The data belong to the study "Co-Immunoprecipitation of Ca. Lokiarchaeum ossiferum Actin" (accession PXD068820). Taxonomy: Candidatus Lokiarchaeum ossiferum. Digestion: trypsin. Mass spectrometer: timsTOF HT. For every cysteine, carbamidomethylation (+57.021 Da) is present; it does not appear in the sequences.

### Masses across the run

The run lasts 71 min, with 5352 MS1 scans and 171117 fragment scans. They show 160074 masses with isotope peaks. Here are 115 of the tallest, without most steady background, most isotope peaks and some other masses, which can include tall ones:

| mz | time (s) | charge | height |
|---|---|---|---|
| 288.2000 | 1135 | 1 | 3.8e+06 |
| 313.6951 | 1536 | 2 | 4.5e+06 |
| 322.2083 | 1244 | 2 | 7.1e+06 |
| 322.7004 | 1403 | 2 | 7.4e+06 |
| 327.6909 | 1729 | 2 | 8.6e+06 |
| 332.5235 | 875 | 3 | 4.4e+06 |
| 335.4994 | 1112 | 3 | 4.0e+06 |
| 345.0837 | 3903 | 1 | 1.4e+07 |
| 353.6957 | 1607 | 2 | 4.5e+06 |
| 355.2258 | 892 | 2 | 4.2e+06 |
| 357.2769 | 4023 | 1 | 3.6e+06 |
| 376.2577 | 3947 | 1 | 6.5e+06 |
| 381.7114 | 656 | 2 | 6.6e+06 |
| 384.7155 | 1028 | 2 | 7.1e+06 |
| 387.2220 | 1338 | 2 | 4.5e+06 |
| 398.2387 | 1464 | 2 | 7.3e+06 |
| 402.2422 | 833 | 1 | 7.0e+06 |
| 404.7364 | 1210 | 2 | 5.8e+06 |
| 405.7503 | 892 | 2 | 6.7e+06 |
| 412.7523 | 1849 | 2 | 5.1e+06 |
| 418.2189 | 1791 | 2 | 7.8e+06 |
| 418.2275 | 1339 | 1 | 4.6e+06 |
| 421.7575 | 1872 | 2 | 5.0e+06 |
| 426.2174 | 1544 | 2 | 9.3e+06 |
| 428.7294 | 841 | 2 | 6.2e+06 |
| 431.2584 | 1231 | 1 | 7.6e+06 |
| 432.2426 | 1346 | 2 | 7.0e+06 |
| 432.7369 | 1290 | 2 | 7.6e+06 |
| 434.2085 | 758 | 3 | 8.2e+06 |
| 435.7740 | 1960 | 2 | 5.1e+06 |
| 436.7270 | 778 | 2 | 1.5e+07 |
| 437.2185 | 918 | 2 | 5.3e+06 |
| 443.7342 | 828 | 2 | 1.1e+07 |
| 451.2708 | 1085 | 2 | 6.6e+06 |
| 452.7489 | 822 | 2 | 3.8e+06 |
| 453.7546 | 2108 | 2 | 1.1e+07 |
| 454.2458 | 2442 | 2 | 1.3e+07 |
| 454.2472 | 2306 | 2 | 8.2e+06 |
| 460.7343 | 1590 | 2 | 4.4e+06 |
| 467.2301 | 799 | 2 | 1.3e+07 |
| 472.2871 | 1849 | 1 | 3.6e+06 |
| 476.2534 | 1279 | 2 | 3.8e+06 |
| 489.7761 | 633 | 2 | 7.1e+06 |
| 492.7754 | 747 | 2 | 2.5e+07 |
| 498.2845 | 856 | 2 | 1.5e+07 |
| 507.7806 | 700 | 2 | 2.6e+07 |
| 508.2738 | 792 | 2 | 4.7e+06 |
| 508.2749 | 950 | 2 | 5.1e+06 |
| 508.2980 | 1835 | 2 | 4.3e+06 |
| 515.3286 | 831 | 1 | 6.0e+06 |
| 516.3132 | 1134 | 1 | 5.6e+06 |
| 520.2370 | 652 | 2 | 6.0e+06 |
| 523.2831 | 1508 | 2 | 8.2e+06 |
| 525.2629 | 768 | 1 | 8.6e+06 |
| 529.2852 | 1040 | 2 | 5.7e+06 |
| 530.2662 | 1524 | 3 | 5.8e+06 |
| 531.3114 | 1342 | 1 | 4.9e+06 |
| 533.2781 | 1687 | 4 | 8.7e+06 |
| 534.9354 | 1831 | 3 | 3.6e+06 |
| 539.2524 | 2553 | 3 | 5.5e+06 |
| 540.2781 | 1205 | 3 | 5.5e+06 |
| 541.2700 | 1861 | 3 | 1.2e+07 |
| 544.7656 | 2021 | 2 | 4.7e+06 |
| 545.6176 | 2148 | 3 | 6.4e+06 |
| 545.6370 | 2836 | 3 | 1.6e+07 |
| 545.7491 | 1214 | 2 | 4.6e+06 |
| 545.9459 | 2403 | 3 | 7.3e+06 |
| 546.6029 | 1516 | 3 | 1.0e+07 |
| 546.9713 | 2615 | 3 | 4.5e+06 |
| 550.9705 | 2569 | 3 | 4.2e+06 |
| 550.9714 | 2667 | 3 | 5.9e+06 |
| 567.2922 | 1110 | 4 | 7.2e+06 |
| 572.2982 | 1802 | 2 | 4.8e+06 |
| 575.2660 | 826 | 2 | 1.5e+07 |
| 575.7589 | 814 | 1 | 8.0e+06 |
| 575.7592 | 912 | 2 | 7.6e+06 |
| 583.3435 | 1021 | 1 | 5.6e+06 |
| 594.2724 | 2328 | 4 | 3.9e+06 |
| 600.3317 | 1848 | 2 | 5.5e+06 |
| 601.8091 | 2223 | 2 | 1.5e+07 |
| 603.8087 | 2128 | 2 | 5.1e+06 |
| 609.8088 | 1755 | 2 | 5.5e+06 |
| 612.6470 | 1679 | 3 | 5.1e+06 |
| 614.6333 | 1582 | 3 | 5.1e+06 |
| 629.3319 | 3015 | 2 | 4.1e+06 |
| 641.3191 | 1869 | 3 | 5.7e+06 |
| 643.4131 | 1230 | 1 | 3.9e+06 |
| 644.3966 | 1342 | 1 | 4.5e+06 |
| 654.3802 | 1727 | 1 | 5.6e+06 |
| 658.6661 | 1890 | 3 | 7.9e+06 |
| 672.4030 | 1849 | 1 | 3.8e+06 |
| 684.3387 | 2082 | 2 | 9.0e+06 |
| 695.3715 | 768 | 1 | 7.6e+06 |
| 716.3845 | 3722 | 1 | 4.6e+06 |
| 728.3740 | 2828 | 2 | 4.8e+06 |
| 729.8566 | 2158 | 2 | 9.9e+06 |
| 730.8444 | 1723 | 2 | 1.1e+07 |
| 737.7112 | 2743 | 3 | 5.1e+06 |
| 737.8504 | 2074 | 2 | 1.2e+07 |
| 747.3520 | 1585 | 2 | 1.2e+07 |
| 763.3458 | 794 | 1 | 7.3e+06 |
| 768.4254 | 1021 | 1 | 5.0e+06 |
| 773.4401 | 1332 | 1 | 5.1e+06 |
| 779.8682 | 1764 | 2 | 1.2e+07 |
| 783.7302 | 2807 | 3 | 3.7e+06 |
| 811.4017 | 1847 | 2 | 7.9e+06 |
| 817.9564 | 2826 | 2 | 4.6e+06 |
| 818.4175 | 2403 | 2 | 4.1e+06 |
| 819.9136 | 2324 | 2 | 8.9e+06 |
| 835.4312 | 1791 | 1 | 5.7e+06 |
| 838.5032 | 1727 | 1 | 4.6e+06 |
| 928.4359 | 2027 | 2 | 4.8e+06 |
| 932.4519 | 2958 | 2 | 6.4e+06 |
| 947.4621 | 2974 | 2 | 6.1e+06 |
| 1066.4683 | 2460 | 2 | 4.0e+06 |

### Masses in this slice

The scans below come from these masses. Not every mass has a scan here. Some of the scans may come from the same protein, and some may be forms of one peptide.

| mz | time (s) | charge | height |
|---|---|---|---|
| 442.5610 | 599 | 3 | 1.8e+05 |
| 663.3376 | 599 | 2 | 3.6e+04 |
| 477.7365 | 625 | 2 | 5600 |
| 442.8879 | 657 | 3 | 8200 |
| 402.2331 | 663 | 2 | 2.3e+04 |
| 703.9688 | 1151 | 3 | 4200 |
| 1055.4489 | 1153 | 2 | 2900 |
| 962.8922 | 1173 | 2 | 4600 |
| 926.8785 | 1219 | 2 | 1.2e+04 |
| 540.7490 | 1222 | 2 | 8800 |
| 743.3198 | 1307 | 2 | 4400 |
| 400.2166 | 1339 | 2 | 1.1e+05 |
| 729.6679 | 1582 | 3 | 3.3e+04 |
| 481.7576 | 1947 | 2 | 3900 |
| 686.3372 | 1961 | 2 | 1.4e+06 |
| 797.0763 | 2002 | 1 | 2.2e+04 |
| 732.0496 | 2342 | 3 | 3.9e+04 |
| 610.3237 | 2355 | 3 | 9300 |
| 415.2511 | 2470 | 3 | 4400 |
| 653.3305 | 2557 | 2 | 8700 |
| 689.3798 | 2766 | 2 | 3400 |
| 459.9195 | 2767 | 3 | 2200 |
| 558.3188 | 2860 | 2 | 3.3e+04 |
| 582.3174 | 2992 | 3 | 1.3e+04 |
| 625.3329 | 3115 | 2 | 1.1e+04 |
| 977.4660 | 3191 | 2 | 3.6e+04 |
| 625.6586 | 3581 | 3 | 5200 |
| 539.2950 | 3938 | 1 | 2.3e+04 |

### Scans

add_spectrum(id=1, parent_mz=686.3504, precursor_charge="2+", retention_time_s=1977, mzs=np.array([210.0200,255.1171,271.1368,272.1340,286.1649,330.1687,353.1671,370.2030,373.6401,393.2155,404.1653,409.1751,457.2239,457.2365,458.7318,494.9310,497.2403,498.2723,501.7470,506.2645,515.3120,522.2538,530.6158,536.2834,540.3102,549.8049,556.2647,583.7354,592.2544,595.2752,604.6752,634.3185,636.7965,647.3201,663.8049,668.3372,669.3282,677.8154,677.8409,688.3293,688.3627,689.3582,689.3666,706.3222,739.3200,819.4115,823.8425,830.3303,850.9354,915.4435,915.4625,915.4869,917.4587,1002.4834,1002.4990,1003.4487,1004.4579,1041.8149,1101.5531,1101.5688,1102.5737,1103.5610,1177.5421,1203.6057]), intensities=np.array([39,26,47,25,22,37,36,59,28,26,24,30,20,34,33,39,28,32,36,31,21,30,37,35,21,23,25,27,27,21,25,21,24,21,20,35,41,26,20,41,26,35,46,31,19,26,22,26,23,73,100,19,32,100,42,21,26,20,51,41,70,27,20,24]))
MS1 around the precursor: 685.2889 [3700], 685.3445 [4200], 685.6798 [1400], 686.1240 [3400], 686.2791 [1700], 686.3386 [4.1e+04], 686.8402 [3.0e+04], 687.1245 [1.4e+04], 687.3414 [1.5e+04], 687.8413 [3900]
Fragment ions:
y(9) 915.4625
y(10) 1002.4834
b(4) 370.2030
y(11) 1101.5531
b(3) 271.1368
y(10)++ 501.7470
b(6)-H2O 536.2834
y(7) 689.3582
b(5) 457.2365
b(9)-H2O 819.4115
precursor-NH3++ 677.8409
Leading candidate: NGVVSPEPGFGSPK, 90%

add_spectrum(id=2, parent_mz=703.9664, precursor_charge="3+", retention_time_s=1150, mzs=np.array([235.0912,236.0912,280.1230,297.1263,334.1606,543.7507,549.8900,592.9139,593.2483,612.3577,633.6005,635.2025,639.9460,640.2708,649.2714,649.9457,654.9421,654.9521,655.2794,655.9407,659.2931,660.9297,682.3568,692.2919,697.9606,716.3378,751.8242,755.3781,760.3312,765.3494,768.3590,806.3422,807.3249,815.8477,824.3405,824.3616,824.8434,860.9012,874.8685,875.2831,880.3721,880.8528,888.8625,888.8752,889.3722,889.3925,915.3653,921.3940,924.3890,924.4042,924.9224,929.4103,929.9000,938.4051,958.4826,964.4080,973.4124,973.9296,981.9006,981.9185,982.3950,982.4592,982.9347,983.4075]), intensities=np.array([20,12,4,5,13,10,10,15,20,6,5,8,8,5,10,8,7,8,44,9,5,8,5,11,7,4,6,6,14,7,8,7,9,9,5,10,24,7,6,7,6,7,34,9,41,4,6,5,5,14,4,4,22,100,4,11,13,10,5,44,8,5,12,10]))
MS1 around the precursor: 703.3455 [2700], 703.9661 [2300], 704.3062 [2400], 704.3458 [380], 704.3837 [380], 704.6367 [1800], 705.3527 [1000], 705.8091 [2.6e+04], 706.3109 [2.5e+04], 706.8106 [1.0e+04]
Fragment ions:
b(16)++ 938.4051
b(17)++ 981.9185
b(15)++ 13C 889.3722
b(15)++ 888.8625
b(16)-NH3++ 929.9000
y(2) 235.0912
b(17)-NH3++ 973.4124
y(3) 334.1606
b(9)++ 543.7507
b(14)-NH3++ 815.8477
y(17)-NH3++ 982.3950
precursor-H2O+++ 697.9606
b(15)-NH3++ 880.3721
b(14)++ 824.3405
b(16)-H2O++ 929.4103
Leading candidate: EKKPSEEEETEDSEEVSE, 90%

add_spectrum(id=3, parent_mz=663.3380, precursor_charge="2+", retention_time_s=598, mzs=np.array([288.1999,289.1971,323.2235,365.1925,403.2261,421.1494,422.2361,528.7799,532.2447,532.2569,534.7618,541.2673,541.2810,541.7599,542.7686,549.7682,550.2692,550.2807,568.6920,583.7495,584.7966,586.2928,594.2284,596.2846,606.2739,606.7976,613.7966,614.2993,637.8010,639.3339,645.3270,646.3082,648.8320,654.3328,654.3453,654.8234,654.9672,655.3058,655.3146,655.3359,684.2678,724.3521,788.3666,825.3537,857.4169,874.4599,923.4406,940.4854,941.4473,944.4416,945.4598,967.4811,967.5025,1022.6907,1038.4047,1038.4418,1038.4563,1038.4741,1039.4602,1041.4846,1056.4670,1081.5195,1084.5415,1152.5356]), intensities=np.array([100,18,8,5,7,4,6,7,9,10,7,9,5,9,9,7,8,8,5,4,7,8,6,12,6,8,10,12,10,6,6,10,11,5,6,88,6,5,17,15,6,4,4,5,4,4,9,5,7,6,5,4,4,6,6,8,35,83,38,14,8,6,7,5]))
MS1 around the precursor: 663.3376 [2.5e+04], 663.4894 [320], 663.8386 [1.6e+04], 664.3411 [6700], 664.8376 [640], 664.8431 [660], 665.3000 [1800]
Fragment ions:
y(2) 288.1999
precursor-NH3++ 654.8234
b(9) 1038.4741
y(10)++ 13C 614.2993
y(10)++ 613.7966
b(8) 923.4406
y(9)-NH3++ 541.2673
y(9)++ 13C 550.2692
y(9)++ 549.7682
y(3) 403.2261
y(8)-NH3 944.4416
y(9)-NH3 1081.5195
b(3) 365.1925
precursor-H2O++ 654.3328
y(7)-NH3 857.4169
y(7) 874.4599
Leading candidate: VQHSNSNRDLR, 95%

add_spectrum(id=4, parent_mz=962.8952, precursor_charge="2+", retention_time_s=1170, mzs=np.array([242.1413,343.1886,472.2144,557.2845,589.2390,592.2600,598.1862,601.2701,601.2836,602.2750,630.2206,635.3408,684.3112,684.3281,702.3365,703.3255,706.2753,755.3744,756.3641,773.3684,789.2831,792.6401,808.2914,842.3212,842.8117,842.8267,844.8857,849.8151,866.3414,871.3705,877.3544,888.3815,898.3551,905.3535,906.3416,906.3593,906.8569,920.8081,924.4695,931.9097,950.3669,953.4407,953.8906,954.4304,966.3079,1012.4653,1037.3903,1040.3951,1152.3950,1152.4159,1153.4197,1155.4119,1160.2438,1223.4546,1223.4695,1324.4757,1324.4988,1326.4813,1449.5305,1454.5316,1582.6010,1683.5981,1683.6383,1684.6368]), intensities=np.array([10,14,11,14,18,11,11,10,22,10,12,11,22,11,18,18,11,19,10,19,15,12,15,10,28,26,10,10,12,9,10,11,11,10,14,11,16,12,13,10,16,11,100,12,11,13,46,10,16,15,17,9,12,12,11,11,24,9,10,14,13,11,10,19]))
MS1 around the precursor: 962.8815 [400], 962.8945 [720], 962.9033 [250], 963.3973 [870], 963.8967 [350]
Fragment ions:
precursor-H2O++ 953.8906
y(9) 1037.3903
y(12) 1324.4988
b(5) 601.2836
y(15) 13C 1684.6368
b(7) 773.3684
b(6) 702.3365
y(10) 13C 1153.4197
y(8) 950.3669
y(16)++ 13C 906.8569
y(10) 1152.4159
y(14) 1582.6010
y(11) 1223.4546
b(6)-H2O 684.3281
b(8) 888.3815
y(16)++ 906.3593
b(13) 1449.5305
y(15)++ 842.3212
y(15) 1683.6383
b(8)-NH3 871.3705
Leading candidate: LQTEETADSDEDDEEAK, 99%

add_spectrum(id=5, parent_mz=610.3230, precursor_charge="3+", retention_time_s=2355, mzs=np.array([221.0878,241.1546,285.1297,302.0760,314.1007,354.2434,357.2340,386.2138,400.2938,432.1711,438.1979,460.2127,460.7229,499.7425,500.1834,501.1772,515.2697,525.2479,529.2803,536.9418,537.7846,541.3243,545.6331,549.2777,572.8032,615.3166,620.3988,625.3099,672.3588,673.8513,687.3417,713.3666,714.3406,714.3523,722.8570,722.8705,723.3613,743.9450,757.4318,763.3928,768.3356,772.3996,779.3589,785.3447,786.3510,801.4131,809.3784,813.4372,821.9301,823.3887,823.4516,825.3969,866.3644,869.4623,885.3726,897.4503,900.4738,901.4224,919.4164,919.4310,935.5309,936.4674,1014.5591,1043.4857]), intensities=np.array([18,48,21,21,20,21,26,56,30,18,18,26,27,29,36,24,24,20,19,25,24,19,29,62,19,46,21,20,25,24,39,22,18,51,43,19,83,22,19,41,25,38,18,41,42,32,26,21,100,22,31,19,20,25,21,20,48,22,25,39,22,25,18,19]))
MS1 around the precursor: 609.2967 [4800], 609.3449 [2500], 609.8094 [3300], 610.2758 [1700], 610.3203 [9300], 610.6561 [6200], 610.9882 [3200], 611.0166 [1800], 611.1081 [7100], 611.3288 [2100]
Fragment ions:
y(14)++ 821.9301
y(4) 549.2777
y(3) 386.2138
y(12)-NH3++ 714.3523
y(7) 900.4738
y(10)++ 615.3166
y(12)++ 722.8570
y(13)-H2O++ 763.3928
y(13)++ 772.3996
y(13)+++ 515.2697
b(13)-H2O++ 713.3666
internal TNSE 432.1711
Leading candidate: SVVVTNSELTLHYNPR, 90%

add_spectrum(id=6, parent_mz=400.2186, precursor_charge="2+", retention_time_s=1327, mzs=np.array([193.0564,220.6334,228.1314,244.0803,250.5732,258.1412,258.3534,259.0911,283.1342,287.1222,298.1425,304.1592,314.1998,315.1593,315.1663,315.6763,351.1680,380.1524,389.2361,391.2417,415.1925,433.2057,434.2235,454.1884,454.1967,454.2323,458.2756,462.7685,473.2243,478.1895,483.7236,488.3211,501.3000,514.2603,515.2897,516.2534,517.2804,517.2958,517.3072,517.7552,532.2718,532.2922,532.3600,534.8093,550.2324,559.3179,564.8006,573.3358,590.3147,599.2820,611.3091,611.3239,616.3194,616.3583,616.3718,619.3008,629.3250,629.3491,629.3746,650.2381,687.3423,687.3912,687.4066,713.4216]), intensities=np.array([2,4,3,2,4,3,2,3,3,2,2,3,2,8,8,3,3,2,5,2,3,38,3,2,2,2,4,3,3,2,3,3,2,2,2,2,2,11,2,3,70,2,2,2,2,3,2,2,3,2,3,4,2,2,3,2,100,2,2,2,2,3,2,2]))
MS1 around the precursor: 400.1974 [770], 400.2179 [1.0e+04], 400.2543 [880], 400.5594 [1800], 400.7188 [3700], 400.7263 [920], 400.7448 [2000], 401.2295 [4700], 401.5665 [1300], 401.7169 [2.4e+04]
Fragment ions:
y(5) 629.3250
y(4) 532.2718
y(3) 433.2057
y(5)++ 315.1663
y(3)-H2O 415.1925
y(5)-H2O 611.3091
y(2) 304.1592
internal EE 259.0911
y(4)-H2O 514.2603
Leading candidate: GIPVEER, 95%

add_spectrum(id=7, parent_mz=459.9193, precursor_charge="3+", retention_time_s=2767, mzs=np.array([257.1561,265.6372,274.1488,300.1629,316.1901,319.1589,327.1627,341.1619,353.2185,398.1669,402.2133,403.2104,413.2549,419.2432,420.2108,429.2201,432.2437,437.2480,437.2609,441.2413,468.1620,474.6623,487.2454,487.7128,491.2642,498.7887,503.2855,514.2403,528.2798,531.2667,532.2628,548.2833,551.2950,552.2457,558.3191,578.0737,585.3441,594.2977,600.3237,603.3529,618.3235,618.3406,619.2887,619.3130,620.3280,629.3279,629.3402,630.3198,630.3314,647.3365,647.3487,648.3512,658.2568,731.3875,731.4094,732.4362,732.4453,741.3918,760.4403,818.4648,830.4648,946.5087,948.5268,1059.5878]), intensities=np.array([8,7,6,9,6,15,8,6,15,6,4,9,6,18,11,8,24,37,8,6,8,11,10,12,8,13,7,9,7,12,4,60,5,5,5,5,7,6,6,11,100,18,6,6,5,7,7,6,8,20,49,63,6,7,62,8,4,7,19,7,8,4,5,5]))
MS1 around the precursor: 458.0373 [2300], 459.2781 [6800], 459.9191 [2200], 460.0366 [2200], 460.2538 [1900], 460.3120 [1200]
Fragment ions:
y(5) 618.3235
y(6) 731.4094
b(5) 548.2833
b(6) 647.3487
y(4) 432.2437
b(7) 760.4403
y(3) 319.1589
b(5)-NH3 531.2667
y(7) 830.4648
a(7) 732.4362
b(6)-H2O 629.3402
internal LWLD 528.2798
b(5)-H2O++ 265.6372
b(6)-NH3 630.3198
internal LWL 413.2549
y(5)-H2O 600.3237
b(9) 1059.5878
b(4)-H2O 402.2133
b(8) 946.5087
Leading candidate: KGFSQVLWLDGK, 90%

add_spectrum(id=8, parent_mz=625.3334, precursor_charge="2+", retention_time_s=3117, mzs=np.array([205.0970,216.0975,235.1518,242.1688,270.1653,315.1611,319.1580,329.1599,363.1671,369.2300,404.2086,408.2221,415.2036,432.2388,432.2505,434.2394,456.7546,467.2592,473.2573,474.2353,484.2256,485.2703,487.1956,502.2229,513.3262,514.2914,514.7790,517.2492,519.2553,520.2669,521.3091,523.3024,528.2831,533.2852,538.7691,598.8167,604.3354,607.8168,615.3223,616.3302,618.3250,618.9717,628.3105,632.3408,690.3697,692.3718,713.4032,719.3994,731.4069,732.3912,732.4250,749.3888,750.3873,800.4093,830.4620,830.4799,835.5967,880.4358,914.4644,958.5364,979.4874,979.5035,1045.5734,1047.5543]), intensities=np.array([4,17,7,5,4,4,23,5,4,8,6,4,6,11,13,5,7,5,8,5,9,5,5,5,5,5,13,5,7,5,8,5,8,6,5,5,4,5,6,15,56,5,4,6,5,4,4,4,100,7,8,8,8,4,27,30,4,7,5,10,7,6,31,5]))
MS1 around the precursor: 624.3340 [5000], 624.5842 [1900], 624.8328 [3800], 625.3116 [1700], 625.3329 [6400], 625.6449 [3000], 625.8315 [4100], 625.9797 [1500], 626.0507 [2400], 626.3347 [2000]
Compared with scan 7, this peptide measures about 128.08 Da lighter. Recurring here: scan 7's y(3), y(4), y(5), y(6) and y(7). Shifted by that mass: scan 7's b(6) to 519.2553 (b(5) here).
Fragment ions:
y(6) 731.4069
y(5) 618.3250
y(9) 1045.5734
y(7) 830.4799
y(3) 319.1580
internal SQ 216.0975
precursor-H2O++ 616.3302
y(4) 432.2505
y(9)-NH3++ 514.7790
y(8) 958.5364
internal LWLD 528.2831
b(5) 519.2553
b(6) 632.3408
b(6)-NH3 615.3223
b(8)-NH3 914.4644
y(9)-H2O++ 514.2914
b(5)-NH3 502.2229
b(2) 205.0970
internal FSQ 363.1671
b(7)-H2O 800.4093
y(6)-H2O 713.4032
Leading candidate: GFSQVLWLDGK, 99%

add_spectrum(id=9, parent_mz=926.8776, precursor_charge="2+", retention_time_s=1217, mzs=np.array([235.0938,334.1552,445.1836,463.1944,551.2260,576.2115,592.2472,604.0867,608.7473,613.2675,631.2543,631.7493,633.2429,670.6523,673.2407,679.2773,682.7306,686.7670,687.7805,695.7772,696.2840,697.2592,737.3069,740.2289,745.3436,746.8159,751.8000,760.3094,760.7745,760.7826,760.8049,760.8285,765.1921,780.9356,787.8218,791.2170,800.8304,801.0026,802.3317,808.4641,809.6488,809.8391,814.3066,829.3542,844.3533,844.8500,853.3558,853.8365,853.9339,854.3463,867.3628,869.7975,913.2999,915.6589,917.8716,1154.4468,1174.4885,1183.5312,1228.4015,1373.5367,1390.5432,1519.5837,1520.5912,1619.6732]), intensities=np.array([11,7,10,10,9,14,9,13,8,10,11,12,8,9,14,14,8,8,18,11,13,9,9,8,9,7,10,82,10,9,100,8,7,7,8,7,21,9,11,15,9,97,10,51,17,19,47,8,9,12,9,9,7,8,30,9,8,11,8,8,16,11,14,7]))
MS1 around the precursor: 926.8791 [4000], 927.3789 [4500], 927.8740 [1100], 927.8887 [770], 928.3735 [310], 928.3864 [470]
Relative to scan 2, the neutral mass is about 257.14 Da lighter. The peaks in common include that scan's y(2) and y(3). Shifted by that mass, divided by the ion's charge: scan 2's b(14)++ to 695.7772 (b(12)++ here), b(15)++ to 760.3094 (b(13)++ here), b(16)++ to 809.8391 (b(14)++ here), b(17)++ to 853.3558 (b(15)++ here).
Fragment ions:
b(13)++ 13C 760.8049
b(14)++ 809.8391
b(13)++ 760.3094
b(7) 829.3542
b(15)++ 853.3558
precursor-H2O++ 917.8716
b(14)-H2O++ 800.8304
b(15)-NH3++ 844.8500
b(15)-H2O++ 844.3533
b(12) 1390.5432
b(13) 13C 1520.5912
y(6) 679.2773
b(12)++ 13C 696.2840
b(13) 1519.5837
y(2) 235.0938
b(11)++ 631.2543
b(12)++ 695.7772
b(13)-NH3++ 751.8000
y(4) 463.1944
y(5) 592.2472
b(10) 1174.4885
b(12)-NH3 1373.5367
b(12)-H2O++ 686.7670
y(3) 334.1552
Leading candidate: KPSEEEETEDSEEVSE, 90%

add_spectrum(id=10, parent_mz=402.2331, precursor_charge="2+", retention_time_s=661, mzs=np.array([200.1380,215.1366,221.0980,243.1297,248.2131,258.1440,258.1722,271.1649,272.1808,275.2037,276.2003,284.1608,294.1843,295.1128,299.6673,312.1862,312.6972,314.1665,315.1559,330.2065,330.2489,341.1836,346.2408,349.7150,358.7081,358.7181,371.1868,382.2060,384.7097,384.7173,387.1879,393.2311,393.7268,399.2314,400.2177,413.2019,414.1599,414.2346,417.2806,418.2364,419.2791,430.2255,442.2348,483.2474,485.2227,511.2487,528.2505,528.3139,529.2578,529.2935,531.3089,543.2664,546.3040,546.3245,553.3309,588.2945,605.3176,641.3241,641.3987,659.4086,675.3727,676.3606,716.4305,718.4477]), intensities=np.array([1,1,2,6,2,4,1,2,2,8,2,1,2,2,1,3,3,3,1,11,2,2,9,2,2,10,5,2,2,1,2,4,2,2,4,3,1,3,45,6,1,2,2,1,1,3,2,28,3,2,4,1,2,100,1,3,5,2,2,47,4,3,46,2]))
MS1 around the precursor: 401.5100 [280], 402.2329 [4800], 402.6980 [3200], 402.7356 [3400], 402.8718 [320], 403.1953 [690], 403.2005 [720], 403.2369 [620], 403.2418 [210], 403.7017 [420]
Fragment ions:
y(5) 546.3245
y(6) 659.4086
y(7) 716.4305
y(4) 417.2806
y(5)-H2O 528.3139
y(6)++ 330.2065
y(7)++ 358.7181
y(3) 346.2408
y(2) 275.2037
b(3) 258.1440
precursor-H2O++ 393.2311
internal EAAK 400.2177
b(6)-H2O 511.2487
b(6) 529.2578
y(6)-H2O 641.3987
y(7)-H2O++ 349.7150
b(4) 387.1879
y(5)-NH3 529.2935
precursor-NH3++ 393.7268
internal AK 200.1380
Leading candidate: SGLEAAKK, 99%

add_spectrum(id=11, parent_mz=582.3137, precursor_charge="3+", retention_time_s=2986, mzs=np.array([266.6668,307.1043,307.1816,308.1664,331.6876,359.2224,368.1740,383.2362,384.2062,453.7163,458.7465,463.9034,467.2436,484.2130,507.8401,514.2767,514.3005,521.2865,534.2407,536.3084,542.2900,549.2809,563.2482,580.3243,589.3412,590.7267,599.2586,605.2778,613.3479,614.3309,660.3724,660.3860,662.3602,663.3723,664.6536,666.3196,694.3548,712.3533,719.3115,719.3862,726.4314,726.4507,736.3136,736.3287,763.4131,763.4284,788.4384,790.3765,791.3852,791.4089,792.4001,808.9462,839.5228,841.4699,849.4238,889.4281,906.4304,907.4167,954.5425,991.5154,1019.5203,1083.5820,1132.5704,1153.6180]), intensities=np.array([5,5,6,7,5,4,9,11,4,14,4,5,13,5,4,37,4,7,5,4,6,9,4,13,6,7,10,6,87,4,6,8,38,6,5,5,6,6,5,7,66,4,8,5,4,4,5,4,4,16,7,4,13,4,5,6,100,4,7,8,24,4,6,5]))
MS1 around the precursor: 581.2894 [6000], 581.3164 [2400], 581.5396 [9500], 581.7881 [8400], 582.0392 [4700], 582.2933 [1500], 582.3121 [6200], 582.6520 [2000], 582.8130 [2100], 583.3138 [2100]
Fragment ions:
b(9) 906.4304
y(5) 613.3479
y(6) 726.4314
b(7) 662.3602
y(4) 514.2767
b(10) 1019.5203
b(8) 791.4089
b(9)++ 453.7163
internal VMHV 467.2436
y(7) 839.5228
y(3) 383.2362
b(6) 549.2809
internal VMH 368.1740
a(10) 991.5154
b(3) 308.1664
y(13)++ 719.3862
y(8) 954.5425
y(9)++ 542.2900
y(5)++ 307.1816
b(7)++ 331.6876
y(9) 1083.5820
a(8) 763.4131
Leading candidate: GLHPSGLEDILVMHVK, 99%

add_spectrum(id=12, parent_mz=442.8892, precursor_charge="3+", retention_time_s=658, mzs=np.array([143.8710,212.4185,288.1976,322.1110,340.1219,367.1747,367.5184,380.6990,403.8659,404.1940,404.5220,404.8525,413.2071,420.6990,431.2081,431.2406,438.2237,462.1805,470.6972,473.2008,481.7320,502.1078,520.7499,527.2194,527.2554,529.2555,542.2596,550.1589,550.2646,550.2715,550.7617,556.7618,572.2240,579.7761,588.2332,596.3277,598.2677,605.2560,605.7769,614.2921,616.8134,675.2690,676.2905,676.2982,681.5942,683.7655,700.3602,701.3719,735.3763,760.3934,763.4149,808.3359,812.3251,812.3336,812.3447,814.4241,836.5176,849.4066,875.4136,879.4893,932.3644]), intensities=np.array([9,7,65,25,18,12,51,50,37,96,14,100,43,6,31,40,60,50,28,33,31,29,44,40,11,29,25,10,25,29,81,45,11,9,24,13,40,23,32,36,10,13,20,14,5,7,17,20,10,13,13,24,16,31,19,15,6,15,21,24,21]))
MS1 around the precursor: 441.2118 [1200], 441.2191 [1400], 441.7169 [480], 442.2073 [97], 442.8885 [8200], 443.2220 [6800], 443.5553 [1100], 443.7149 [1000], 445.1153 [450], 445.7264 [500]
Relative to scan 3, this peptide measures about 0.98 Da heavier. The peaks in common include scan 3's y(2). Moved by the same mass, divided by the ion's charge: scan 3's y(9)++ to 550.2646, y(10)++ to 614.2921.
Fragment ions:
y(2) 288.1976
y(7)++ 438.2237
y(6)++ 380.6990
y(10)++ 614.2921
y(10)-NH3++ 605.7769
y(8)++ 481.7320
y(9)++ 550.2646
y(7) 875.4136
y(6) 760.3934
y(9)+++ 367.1747
Leading candidate: VQHSN(+0.98)SNRDLR, 95% or VQHSNSN(+0.98)RDLR, 5%

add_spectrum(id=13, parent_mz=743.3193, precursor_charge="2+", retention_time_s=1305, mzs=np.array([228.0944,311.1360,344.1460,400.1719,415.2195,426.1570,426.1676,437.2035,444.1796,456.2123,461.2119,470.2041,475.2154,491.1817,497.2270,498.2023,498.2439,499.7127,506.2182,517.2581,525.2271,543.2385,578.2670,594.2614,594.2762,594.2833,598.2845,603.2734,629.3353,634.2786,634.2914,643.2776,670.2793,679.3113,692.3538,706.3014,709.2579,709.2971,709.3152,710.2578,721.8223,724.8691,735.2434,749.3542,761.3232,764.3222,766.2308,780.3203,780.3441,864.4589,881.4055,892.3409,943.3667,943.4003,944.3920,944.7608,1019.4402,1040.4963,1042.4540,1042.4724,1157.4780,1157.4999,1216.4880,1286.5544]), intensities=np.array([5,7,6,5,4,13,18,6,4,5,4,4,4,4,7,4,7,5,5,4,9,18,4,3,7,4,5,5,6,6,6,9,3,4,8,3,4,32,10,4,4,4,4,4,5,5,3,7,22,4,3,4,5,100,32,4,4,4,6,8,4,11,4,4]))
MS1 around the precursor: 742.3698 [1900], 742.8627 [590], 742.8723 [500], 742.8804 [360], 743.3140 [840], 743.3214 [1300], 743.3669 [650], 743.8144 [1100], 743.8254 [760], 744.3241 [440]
Fragment ions:
y(9) 943.4003
y(7) 709.2971
y(8) 780.3441
b(5) 543.2385
b(4)-H2O 426.1570
y(11) 1157.4999
y(12)++ 643.2776
b(5)-H2O 525.2271
y(10) 1042.4724
b(3)-H2O 311.1360
y(6) 594.2762
y(12)-H2O++ 634.2786
y(5)-NH3 506.2182
b(4) 444.1796
b(6) 706.3014
y(13)-NH3++ 670.2793
Leading candidate: EAQDVYADASSDSK, 99%

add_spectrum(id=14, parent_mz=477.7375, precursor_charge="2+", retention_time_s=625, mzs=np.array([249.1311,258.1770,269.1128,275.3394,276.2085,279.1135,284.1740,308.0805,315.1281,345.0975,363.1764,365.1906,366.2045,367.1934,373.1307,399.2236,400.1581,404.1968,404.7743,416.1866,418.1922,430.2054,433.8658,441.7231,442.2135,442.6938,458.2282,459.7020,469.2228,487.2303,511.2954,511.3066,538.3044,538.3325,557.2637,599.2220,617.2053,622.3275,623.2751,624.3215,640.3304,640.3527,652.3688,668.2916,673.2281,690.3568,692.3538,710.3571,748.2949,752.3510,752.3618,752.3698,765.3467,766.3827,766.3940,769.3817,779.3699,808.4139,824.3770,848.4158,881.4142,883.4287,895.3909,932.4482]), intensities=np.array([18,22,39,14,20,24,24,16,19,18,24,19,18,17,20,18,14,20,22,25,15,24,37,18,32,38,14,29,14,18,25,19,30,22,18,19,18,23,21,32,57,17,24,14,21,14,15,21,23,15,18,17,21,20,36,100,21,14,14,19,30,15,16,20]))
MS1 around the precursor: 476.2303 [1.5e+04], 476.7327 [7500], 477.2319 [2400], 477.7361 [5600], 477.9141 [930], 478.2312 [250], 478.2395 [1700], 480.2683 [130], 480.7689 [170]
Fragment ions:
y(6) 769.3817
y(5) 640.3304
y(7)++ 442.2135
y(4) 511.2954
y(2) 284.1740
y(5)-H2O 622.3275
internal NEE 373.1307
b(3) 315.1281
internal LNH 365.1906
y(6)-NH3 752.3618
b(5) 557.2637
y(7) 883.4287
precursor-NH3++ 469.2228
Leading candidate: ANEELNHK, 99%

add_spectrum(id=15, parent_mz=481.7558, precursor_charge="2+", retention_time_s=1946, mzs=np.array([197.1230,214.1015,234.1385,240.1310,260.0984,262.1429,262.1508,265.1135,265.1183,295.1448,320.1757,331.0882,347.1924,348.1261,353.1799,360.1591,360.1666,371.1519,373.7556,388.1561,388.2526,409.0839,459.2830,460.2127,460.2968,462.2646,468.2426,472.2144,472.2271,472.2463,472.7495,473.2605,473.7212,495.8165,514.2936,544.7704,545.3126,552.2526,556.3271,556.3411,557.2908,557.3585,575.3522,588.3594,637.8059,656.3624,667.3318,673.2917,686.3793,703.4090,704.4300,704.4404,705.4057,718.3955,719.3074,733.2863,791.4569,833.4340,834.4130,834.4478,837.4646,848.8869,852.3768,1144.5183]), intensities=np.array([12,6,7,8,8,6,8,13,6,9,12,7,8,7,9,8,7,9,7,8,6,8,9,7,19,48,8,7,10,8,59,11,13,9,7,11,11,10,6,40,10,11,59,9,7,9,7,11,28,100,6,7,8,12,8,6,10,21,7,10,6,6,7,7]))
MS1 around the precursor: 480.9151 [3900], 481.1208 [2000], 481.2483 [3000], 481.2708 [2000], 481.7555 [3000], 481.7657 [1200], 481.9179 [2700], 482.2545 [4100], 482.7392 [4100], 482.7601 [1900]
Fragment ions:
y(6) 703.4090
y(5) 575.3522
precursor-H2O++ 472.7495
y(4) 462.2646
y(6)-NH3 686.3793
y(7) 834.4478
y(2) 262.1508
a(3) 360.1666
Leading candidate: QMQISLSR, 99%

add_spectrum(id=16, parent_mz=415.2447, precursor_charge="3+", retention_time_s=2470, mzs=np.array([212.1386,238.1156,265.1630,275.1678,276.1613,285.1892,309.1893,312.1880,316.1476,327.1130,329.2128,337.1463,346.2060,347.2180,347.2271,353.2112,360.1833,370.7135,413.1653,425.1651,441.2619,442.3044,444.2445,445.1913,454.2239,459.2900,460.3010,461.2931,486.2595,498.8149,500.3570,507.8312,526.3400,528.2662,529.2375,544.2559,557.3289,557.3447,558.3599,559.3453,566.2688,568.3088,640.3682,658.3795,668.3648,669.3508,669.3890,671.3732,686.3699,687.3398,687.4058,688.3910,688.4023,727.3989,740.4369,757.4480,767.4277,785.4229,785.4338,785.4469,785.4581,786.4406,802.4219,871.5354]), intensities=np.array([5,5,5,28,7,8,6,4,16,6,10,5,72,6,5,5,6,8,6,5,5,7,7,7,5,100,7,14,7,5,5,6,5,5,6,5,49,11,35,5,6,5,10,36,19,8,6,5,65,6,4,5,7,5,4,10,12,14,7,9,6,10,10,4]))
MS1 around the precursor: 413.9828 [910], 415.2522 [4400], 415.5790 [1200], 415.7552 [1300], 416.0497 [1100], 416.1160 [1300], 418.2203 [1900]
Fragment ions:
y(5) 459.2900
y(4) 346.2060
b(6) 686.3699
b(5) 557.3289
y(6) 558.3599
y(3) 275.1678
b(6)-H2O 668.3648
internal SID 316.1476
b(7)-H2O 767.4277
b(3) 329.2128
y(8) 802.4219
b(6)-NH3 669.3508
b(7) 785.4338
b(4) 442.3044
internal SIDE 445.1913
y(7)-H2O 669.3890
y(7) 687.4058
b(3)-NH3 312.1880
Leading candidate: KLSIDEVIAGAK, 99%

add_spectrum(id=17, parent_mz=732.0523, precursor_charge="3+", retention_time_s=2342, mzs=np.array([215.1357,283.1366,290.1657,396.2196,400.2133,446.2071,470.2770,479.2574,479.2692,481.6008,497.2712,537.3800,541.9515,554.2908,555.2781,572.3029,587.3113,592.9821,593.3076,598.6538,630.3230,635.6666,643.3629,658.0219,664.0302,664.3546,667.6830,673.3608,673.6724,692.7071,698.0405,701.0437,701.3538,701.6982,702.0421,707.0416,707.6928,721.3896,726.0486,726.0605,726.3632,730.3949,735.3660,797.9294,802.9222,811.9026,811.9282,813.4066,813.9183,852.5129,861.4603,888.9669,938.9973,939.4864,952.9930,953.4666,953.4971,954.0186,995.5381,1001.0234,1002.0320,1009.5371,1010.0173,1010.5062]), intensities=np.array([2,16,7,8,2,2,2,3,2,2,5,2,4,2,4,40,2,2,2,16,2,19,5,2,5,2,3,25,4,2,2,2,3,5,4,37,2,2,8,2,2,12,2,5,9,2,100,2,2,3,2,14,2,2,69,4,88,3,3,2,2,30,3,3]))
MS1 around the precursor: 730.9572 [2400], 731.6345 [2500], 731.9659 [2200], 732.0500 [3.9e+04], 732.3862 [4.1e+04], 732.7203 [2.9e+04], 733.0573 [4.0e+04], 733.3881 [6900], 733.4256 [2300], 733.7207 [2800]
Fragment ions: no assignments
Leading candidate: no peptide assigned

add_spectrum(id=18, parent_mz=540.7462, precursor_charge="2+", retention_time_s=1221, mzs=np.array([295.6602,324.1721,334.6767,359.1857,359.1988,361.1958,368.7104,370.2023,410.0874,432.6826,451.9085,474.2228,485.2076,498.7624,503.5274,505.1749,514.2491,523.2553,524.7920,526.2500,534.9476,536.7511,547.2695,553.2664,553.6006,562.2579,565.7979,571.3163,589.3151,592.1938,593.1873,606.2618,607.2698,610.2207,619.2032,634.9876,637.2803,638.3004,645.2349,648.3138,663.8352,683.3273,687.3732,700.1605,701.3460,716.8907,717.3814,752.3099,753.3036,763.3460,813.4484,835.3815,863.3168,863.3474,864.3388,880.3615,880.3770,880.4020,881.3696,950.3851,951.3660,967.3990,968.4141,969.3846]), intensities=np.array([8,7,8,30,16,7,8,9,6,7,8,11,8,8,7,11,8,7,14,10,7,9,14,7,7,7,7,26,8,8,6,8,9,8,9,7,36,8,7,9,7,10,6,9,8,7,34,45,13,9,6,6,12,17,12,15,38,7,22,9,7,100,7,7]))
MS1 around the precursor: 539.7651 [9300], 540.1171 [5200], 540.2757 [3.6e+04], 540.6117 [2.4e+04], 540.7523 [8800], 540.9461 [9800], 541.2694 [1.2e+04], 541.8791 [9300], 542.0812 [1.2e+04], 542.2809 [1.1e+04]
Fragment ions:
y(8) 967.3990
y(6) 752.3099
y(5) 637.2803
y(7)-NH3 863.3474
y(3) 359.1988
y(7) 880.3615
y(4) 474.2228
b(5) 607.2698
y(8)-NH3 950.3851
Leading candidate: LSQDYDPDK, 99%

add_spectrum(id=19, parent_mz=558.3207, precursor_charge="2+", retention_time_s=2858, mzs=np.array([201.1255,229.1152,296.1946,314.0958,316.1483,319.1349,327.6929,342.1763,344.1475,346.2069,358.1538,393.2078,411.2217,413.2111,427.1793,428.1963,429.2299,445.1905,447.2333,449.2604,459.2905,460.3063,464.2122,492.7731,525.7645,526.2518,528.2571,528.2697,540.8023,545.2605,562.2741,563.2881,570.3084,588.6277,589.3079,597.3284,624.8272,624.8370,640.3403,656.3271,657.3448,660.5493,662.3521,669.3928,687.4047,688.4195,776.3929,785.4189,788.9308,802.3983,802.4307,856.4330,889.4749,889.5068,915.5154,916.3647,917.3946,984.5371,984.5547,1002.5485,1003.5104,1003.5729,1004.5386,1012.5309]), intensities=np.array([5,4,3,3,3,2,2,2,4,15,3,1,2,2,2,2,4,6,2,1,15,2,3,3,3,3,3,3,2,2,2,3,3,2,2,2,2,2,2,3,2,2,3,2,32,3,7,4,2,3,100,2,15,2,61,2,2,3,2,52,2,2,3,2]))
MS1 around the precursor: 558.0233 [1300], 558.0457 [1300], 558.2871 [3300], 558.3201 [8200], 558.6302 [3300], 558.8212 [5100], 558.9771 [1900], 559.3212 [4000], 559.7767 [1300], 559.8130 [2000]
Against scan 16, the neutral mass is about 128.09 Da lighter. The peaks in common include that scan's y(4), y(5), y(7) and y(8). Moved by the same mass: that scan's b(3) to 201.1255 (b(2) here), b(7) to 657.3448 (b(6) here).
Fragment ions:
y(8) 802.4307
y(9) 915.5154
y(10) 1002.5485
y(7) 687.4047
y(5) 459.2905
y(4) 346.2069
internal SIDE 445.1905
b(2) 201.1255
internal DEV 344.1475
b(4) 429.2299
y(10)-H2O 984.5371
b(3)-H2O 296.1946
internal SID 316.1483
y(10)-H2O++ 492.7731
b(4)-H2O 411.2217
b(6) 657.3448
y(7)-H2O 669.3928
y(9)-H2O++ 449.2604
y(8)-NH3++ 393.2078
Leading candidate: LSIDEVIAGAK, 99%

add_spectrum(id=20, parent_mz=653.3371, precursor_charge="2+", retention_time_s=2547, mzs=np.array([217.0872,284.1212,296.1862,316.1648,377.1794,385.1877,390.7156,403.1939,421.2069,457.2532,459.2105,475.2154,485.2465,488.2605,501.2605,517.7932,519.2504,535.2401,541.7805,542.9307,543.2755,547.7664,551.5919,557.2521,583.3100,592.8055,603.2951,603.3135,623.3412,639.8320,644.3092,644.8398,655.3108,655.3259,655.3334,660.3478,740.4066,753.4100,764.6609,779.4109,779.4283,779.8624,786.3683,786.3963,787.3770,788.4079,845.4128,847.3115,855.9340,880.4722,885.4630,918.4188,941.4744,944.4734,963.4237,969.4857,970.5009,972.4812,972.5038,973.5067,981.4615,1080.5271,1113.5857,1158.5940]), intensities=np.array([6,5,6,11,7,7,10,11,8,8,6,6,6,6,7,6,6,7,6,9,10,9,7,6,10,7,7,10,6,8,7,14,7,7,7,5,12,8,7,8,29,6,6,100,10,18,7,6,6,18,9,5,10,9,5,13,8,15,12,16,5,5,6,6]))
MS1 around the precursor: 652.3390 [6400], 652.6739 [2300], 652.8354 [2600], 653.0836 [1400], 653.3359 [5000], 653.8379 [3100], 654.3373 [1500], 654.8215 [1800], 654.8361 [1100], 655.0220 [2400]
Fragment ions:
y(7) 786.3963
y(9) 972.5038
b(4)-H2O 403.1939
b(3)-H2O 316.1648
y(8) 885.4630
b(4) 421.2069
y(7)-NH3++ 385.1877
y(11) 1158.5940
internal PAD 284.1212
Leading candidate: FSVSVPADLNEK, 90%

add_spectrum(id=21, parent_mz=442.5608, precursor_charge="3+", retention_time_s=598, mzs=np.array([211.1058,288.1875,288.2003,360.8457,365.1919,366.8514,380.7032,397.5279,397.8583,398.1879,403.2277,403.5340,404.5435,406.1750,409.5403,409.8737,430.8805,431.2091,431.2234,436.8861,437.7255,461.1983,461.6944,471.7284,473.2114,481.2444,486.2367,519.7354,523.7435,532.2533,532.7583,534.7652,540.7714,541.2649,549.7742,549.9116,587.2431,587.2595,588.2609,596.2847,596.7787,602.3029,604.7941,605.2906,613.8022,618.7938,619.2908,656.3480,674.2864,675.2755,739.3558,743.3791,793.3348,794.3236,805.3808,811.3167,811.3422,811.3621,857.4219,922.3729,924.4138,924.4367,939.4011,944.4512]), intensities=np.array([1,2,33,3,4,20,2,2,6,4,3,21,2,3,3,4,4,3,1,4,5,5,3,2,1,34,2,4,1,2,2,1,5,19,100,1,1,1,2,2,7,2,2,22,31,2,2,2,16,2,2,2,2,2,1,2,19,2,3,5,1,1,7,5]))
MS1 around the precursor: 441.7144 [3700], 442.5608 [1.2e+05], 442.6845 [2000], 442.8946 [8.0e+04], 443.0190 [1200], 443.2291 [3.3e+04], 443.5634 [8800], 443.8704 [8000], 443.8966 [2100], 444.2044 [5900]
The same neutral mass as scan 3, in a different charge state and at about the same time. Recurring here: that scan's b(3), y(2), y(3), y(9)++ and y(10)++.
Fragment ions:
y(9)++ 549.7742
y(8)++ 481.2444
y(2) 288.2003
y(10)++ 613.8022
y(10)-NH3++ 605.2906
y(9)+++ 366.8514
y(9)-NH3++ 541.2649
y(8)-NH3 944.4512
y(9)-H2O++ 540.7714
y(7)++ 437.7255
b(9)++ 519.7354
b(3) 365.1919
precursor-NH3+++ 436.8861
y(3) 403.2277
y(7)-NH3 857.4219
y(5)-NH3 656.3480
y(6)-NH3 743.3791
y(10)-H2O++ 604.7941
y(6)++ 380.7032
b(2)-NH3 211.1058
internal SNRD 473.2114
Leading candidate: VQHSNSNRDLR, 99%

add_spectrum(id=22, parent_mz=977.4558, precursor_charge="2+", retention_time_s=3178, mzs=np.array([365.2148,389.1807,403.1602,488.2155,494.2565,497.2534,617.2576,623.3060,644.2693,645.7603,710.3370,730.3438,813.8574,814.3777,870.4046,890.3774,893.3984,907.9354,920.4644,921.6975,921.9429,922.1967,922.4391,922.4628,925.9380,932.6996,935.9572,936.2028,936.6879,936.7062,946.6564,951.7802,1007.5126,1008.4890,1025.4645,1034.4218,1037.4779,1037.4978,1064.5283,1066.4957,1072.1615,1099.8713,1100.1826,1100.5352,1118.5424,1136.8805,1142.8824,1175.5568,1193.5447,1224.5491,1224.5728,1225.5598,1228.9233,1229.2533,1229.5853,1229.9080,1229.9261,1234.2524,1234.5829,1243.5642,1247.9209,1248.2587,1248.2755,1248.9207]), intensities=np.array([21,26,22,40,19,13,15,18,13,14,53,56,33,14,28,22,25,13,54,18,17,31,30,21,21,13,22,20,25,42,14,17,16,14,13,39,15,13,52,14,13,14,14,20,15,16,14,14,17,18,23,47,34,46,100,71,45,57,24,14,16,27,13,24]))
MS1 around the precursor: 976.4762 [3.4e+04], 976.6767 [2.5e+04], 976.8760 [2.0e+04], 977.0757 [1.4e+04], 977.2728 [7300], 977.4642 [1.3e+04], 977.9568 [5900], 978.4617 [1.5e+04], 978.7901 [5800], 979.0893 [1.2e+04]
Fragment ions:
b(6) 730.3438
y(8) 920.4644
y(6) 710.3370
y(10) 1064.5283
b(4) 488.2155
b(9) 1034.4218
y(14)++ 813.8574
y(15)++ 870.4046
b(7) 890.3774
internal ICE 403.1602
y(3) 365.2148
y(4) 494.2565
y(11) 1224.5491
y(5) 623.3060
y(9) 1007.5126
b(5) 617.2576
Leading candidate: DVICELCGSPLSEEAFK, 99%

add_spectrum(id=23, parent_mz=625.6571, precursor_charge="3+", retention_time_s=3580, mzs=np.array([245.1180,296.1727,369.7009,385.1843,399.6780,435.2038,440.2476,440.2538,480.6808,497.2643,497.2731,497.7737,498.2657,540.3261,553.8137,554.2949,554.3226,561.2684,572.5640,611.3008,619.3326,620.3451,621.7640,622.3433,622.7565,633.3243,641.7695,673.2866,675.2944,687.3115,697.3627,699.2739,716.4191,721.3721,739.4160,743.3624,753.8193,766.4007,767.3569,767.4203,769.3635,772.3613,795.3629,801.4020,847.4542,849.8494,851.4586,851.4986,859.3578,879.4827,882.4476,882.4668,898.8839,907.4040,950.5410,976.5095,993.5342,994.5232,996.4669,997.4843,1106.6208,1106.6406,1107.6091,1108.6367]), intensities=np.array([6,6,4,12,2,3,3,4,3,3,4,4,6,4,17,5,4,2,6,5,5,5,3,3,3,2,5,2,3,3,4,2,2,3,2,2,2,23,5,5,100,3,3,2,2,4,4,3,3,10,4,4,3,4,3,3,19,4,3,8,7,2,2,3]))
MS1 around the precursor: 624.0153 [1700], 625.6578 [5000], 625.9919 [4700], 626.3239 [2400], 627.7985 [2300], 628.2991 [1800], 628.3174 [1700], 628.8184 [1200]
Fragment ions:
y(6) 769.3635
b(6) 766.4007
b(8) 993.5342
b(9)++ 553.8137
y(6)++ 385.1843
b(7) 879.4827
b(9) 1106.6208
b(5) 619.3326
y(7) 882.4476
b(8)++ 13C 497.7737
b(8)++ 497.2731
b(7)++ 440.2476
y(3)-NH3 435.2038
a(7) 851.4986
b(8)-NH3 976.5095
b(11)-NH3++ 622.3433
Leading candidate: ARPFFFINLPGYNYR, 90%

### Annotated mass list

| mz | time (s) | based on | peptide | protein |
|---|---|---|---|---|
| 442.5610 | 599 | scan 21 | VQHSNSNRDLR | - |
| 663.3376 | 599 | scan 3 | VQHSNSNRDLR | - |
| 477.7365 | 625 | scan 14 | ANEELNHK | DNA topoisomerase 6 subunit B (A0ABY6HPU1) |
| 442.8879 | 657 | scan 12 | VQHSN(+0.98)SNRDLR (site uncertain) | - |
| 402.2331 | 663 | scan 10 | SGLEAAKK | Branched-chain-amino-acid aminotransferase (A0ABY6HNS4) |
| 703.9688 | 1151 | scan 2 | EKKPSEEEETEDSEEVSE | Large ribosomal subunit protein eL32 (A0ABY6HXH2) |
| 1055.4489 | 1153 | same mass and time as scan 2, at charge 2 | EKKPSEEEETEDSEEVSE | Large ribosomal subunit protein eL32 (A0ABY6HXH2) |
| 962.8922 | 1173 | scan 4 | LQTEETADSDEDDEEAK | DNA topoisomerase 6 subunit B (A0ABY6HPU1) |
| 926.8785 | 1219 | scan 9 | KPSEEEETEDSEEVSE | Large ribosomal subunit protein eL32 (A0ABY6HXH2) |
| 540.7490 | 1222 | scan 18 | LSQDYDPDK | Uncharacterized protein (A0ABY6HY19) |
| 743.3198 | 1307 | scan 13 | EAQDVYADASSDSK | DNA topoisomerase 6 subunit B (A0ABY6HPU1) |
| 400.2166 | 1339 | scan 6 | GIPVEER | Branched-chain-amino-acid aminotransferase (A0ABY6HNS4) |
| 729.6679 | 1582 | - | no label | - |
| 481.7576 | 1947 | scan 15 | QMQISLSR | FHA domain-containing protein (A0ABY6HNN0) |
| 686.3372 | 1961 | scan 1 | NGVVSPEPGFGSPK | Large ribosomal subunit protein eL32 (A0ABY6HXH2) |
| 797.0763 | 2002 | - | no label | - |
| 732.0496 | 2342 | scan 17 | no label | - |
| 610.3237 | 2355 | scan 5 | SVVVTNSELTLHYNPR | Uncharacterized protein (A0ABY6HY19) |
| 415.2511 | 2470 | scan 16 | KLSIDEVIAGAK | Branched-chain-amino-acid aminotransferase (A0ABY6HNS4) |
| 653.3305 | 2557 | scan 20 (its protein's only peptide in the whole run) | FSVSVPADLNEK | Nickel-responsive regulator (A0ABY6HUP2) (rests on one peptide) |
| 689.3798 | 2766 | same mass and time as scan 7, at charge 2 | KGFSQVLWLDGK | Branched-chain-amino-acid aminotransferase (A0ABY6HNS4) |
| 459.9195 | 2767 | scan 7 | KGFSQVLWLDGK | Branched-chain-amino-acid aminotransferase (A0ABY6HNS4) |
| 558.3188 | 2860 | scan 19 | LSIDEVIAGAK | Branched-chain-amino-acid aminotransferase (A0ABY6HNS4) |
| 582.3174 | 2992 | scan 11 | GLHPSGLEDILVMHVK | Large ribosomal subunit protein eL32 (A0ABY6HXH2) |
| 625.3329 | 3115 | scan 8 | GFSQVLWLDGK | Branched-chain-amino-acid aminotransferase (A0ABY6HNS4) |
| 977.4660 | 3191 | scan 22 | DVICELCGSPLSEEAFK | FHA domain-containing protein (A0ABY6HNN0) |
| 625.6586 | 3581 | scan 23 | ARPFFFINLPGYNYR | Uncharacterized protein (A0ABY6HY19) |
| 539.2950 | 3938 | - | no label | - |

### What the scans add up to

- Scans 1, 2, 9 and 11: 4 peptides of Large ribosomal subunit protein eL32 (NEF87_003551, A0ABY6HXH2). These scans cover residues 57-70, 74-89 and 173-190 of its 190 residues.
- Scans 4, 13 and 14: 3 peptides of DNA topoisomerase 6 subunit B (NEF87_001819, A0ABY6HPU1). These scans cover residues 139-155, 203-216 and 688-695 of its 1138 residues.
- Scans 5, 18 and 23: 3 peptides of Uncharacterized protein (NEF87_004042, A0ABY6HY19). These scans cover residues 160-168, 220-234 and 389-404 of its 408 residues.
- Scans 6, 7, 8, 10, 16 and 19: 6 peptides of Branched-chain-amino-acid aminotransferase (NEF87_001448, A0ABY6HNS4). These scans cover residues 204-222 and 270-288 of its 353 residues.
- Scans 15 and 22: 2 peptides of FHA domain-containing protein (NEF87_001400, A0ABY6HNN0). These scans cover residues 13-20 and 25-41 of its 237 residues.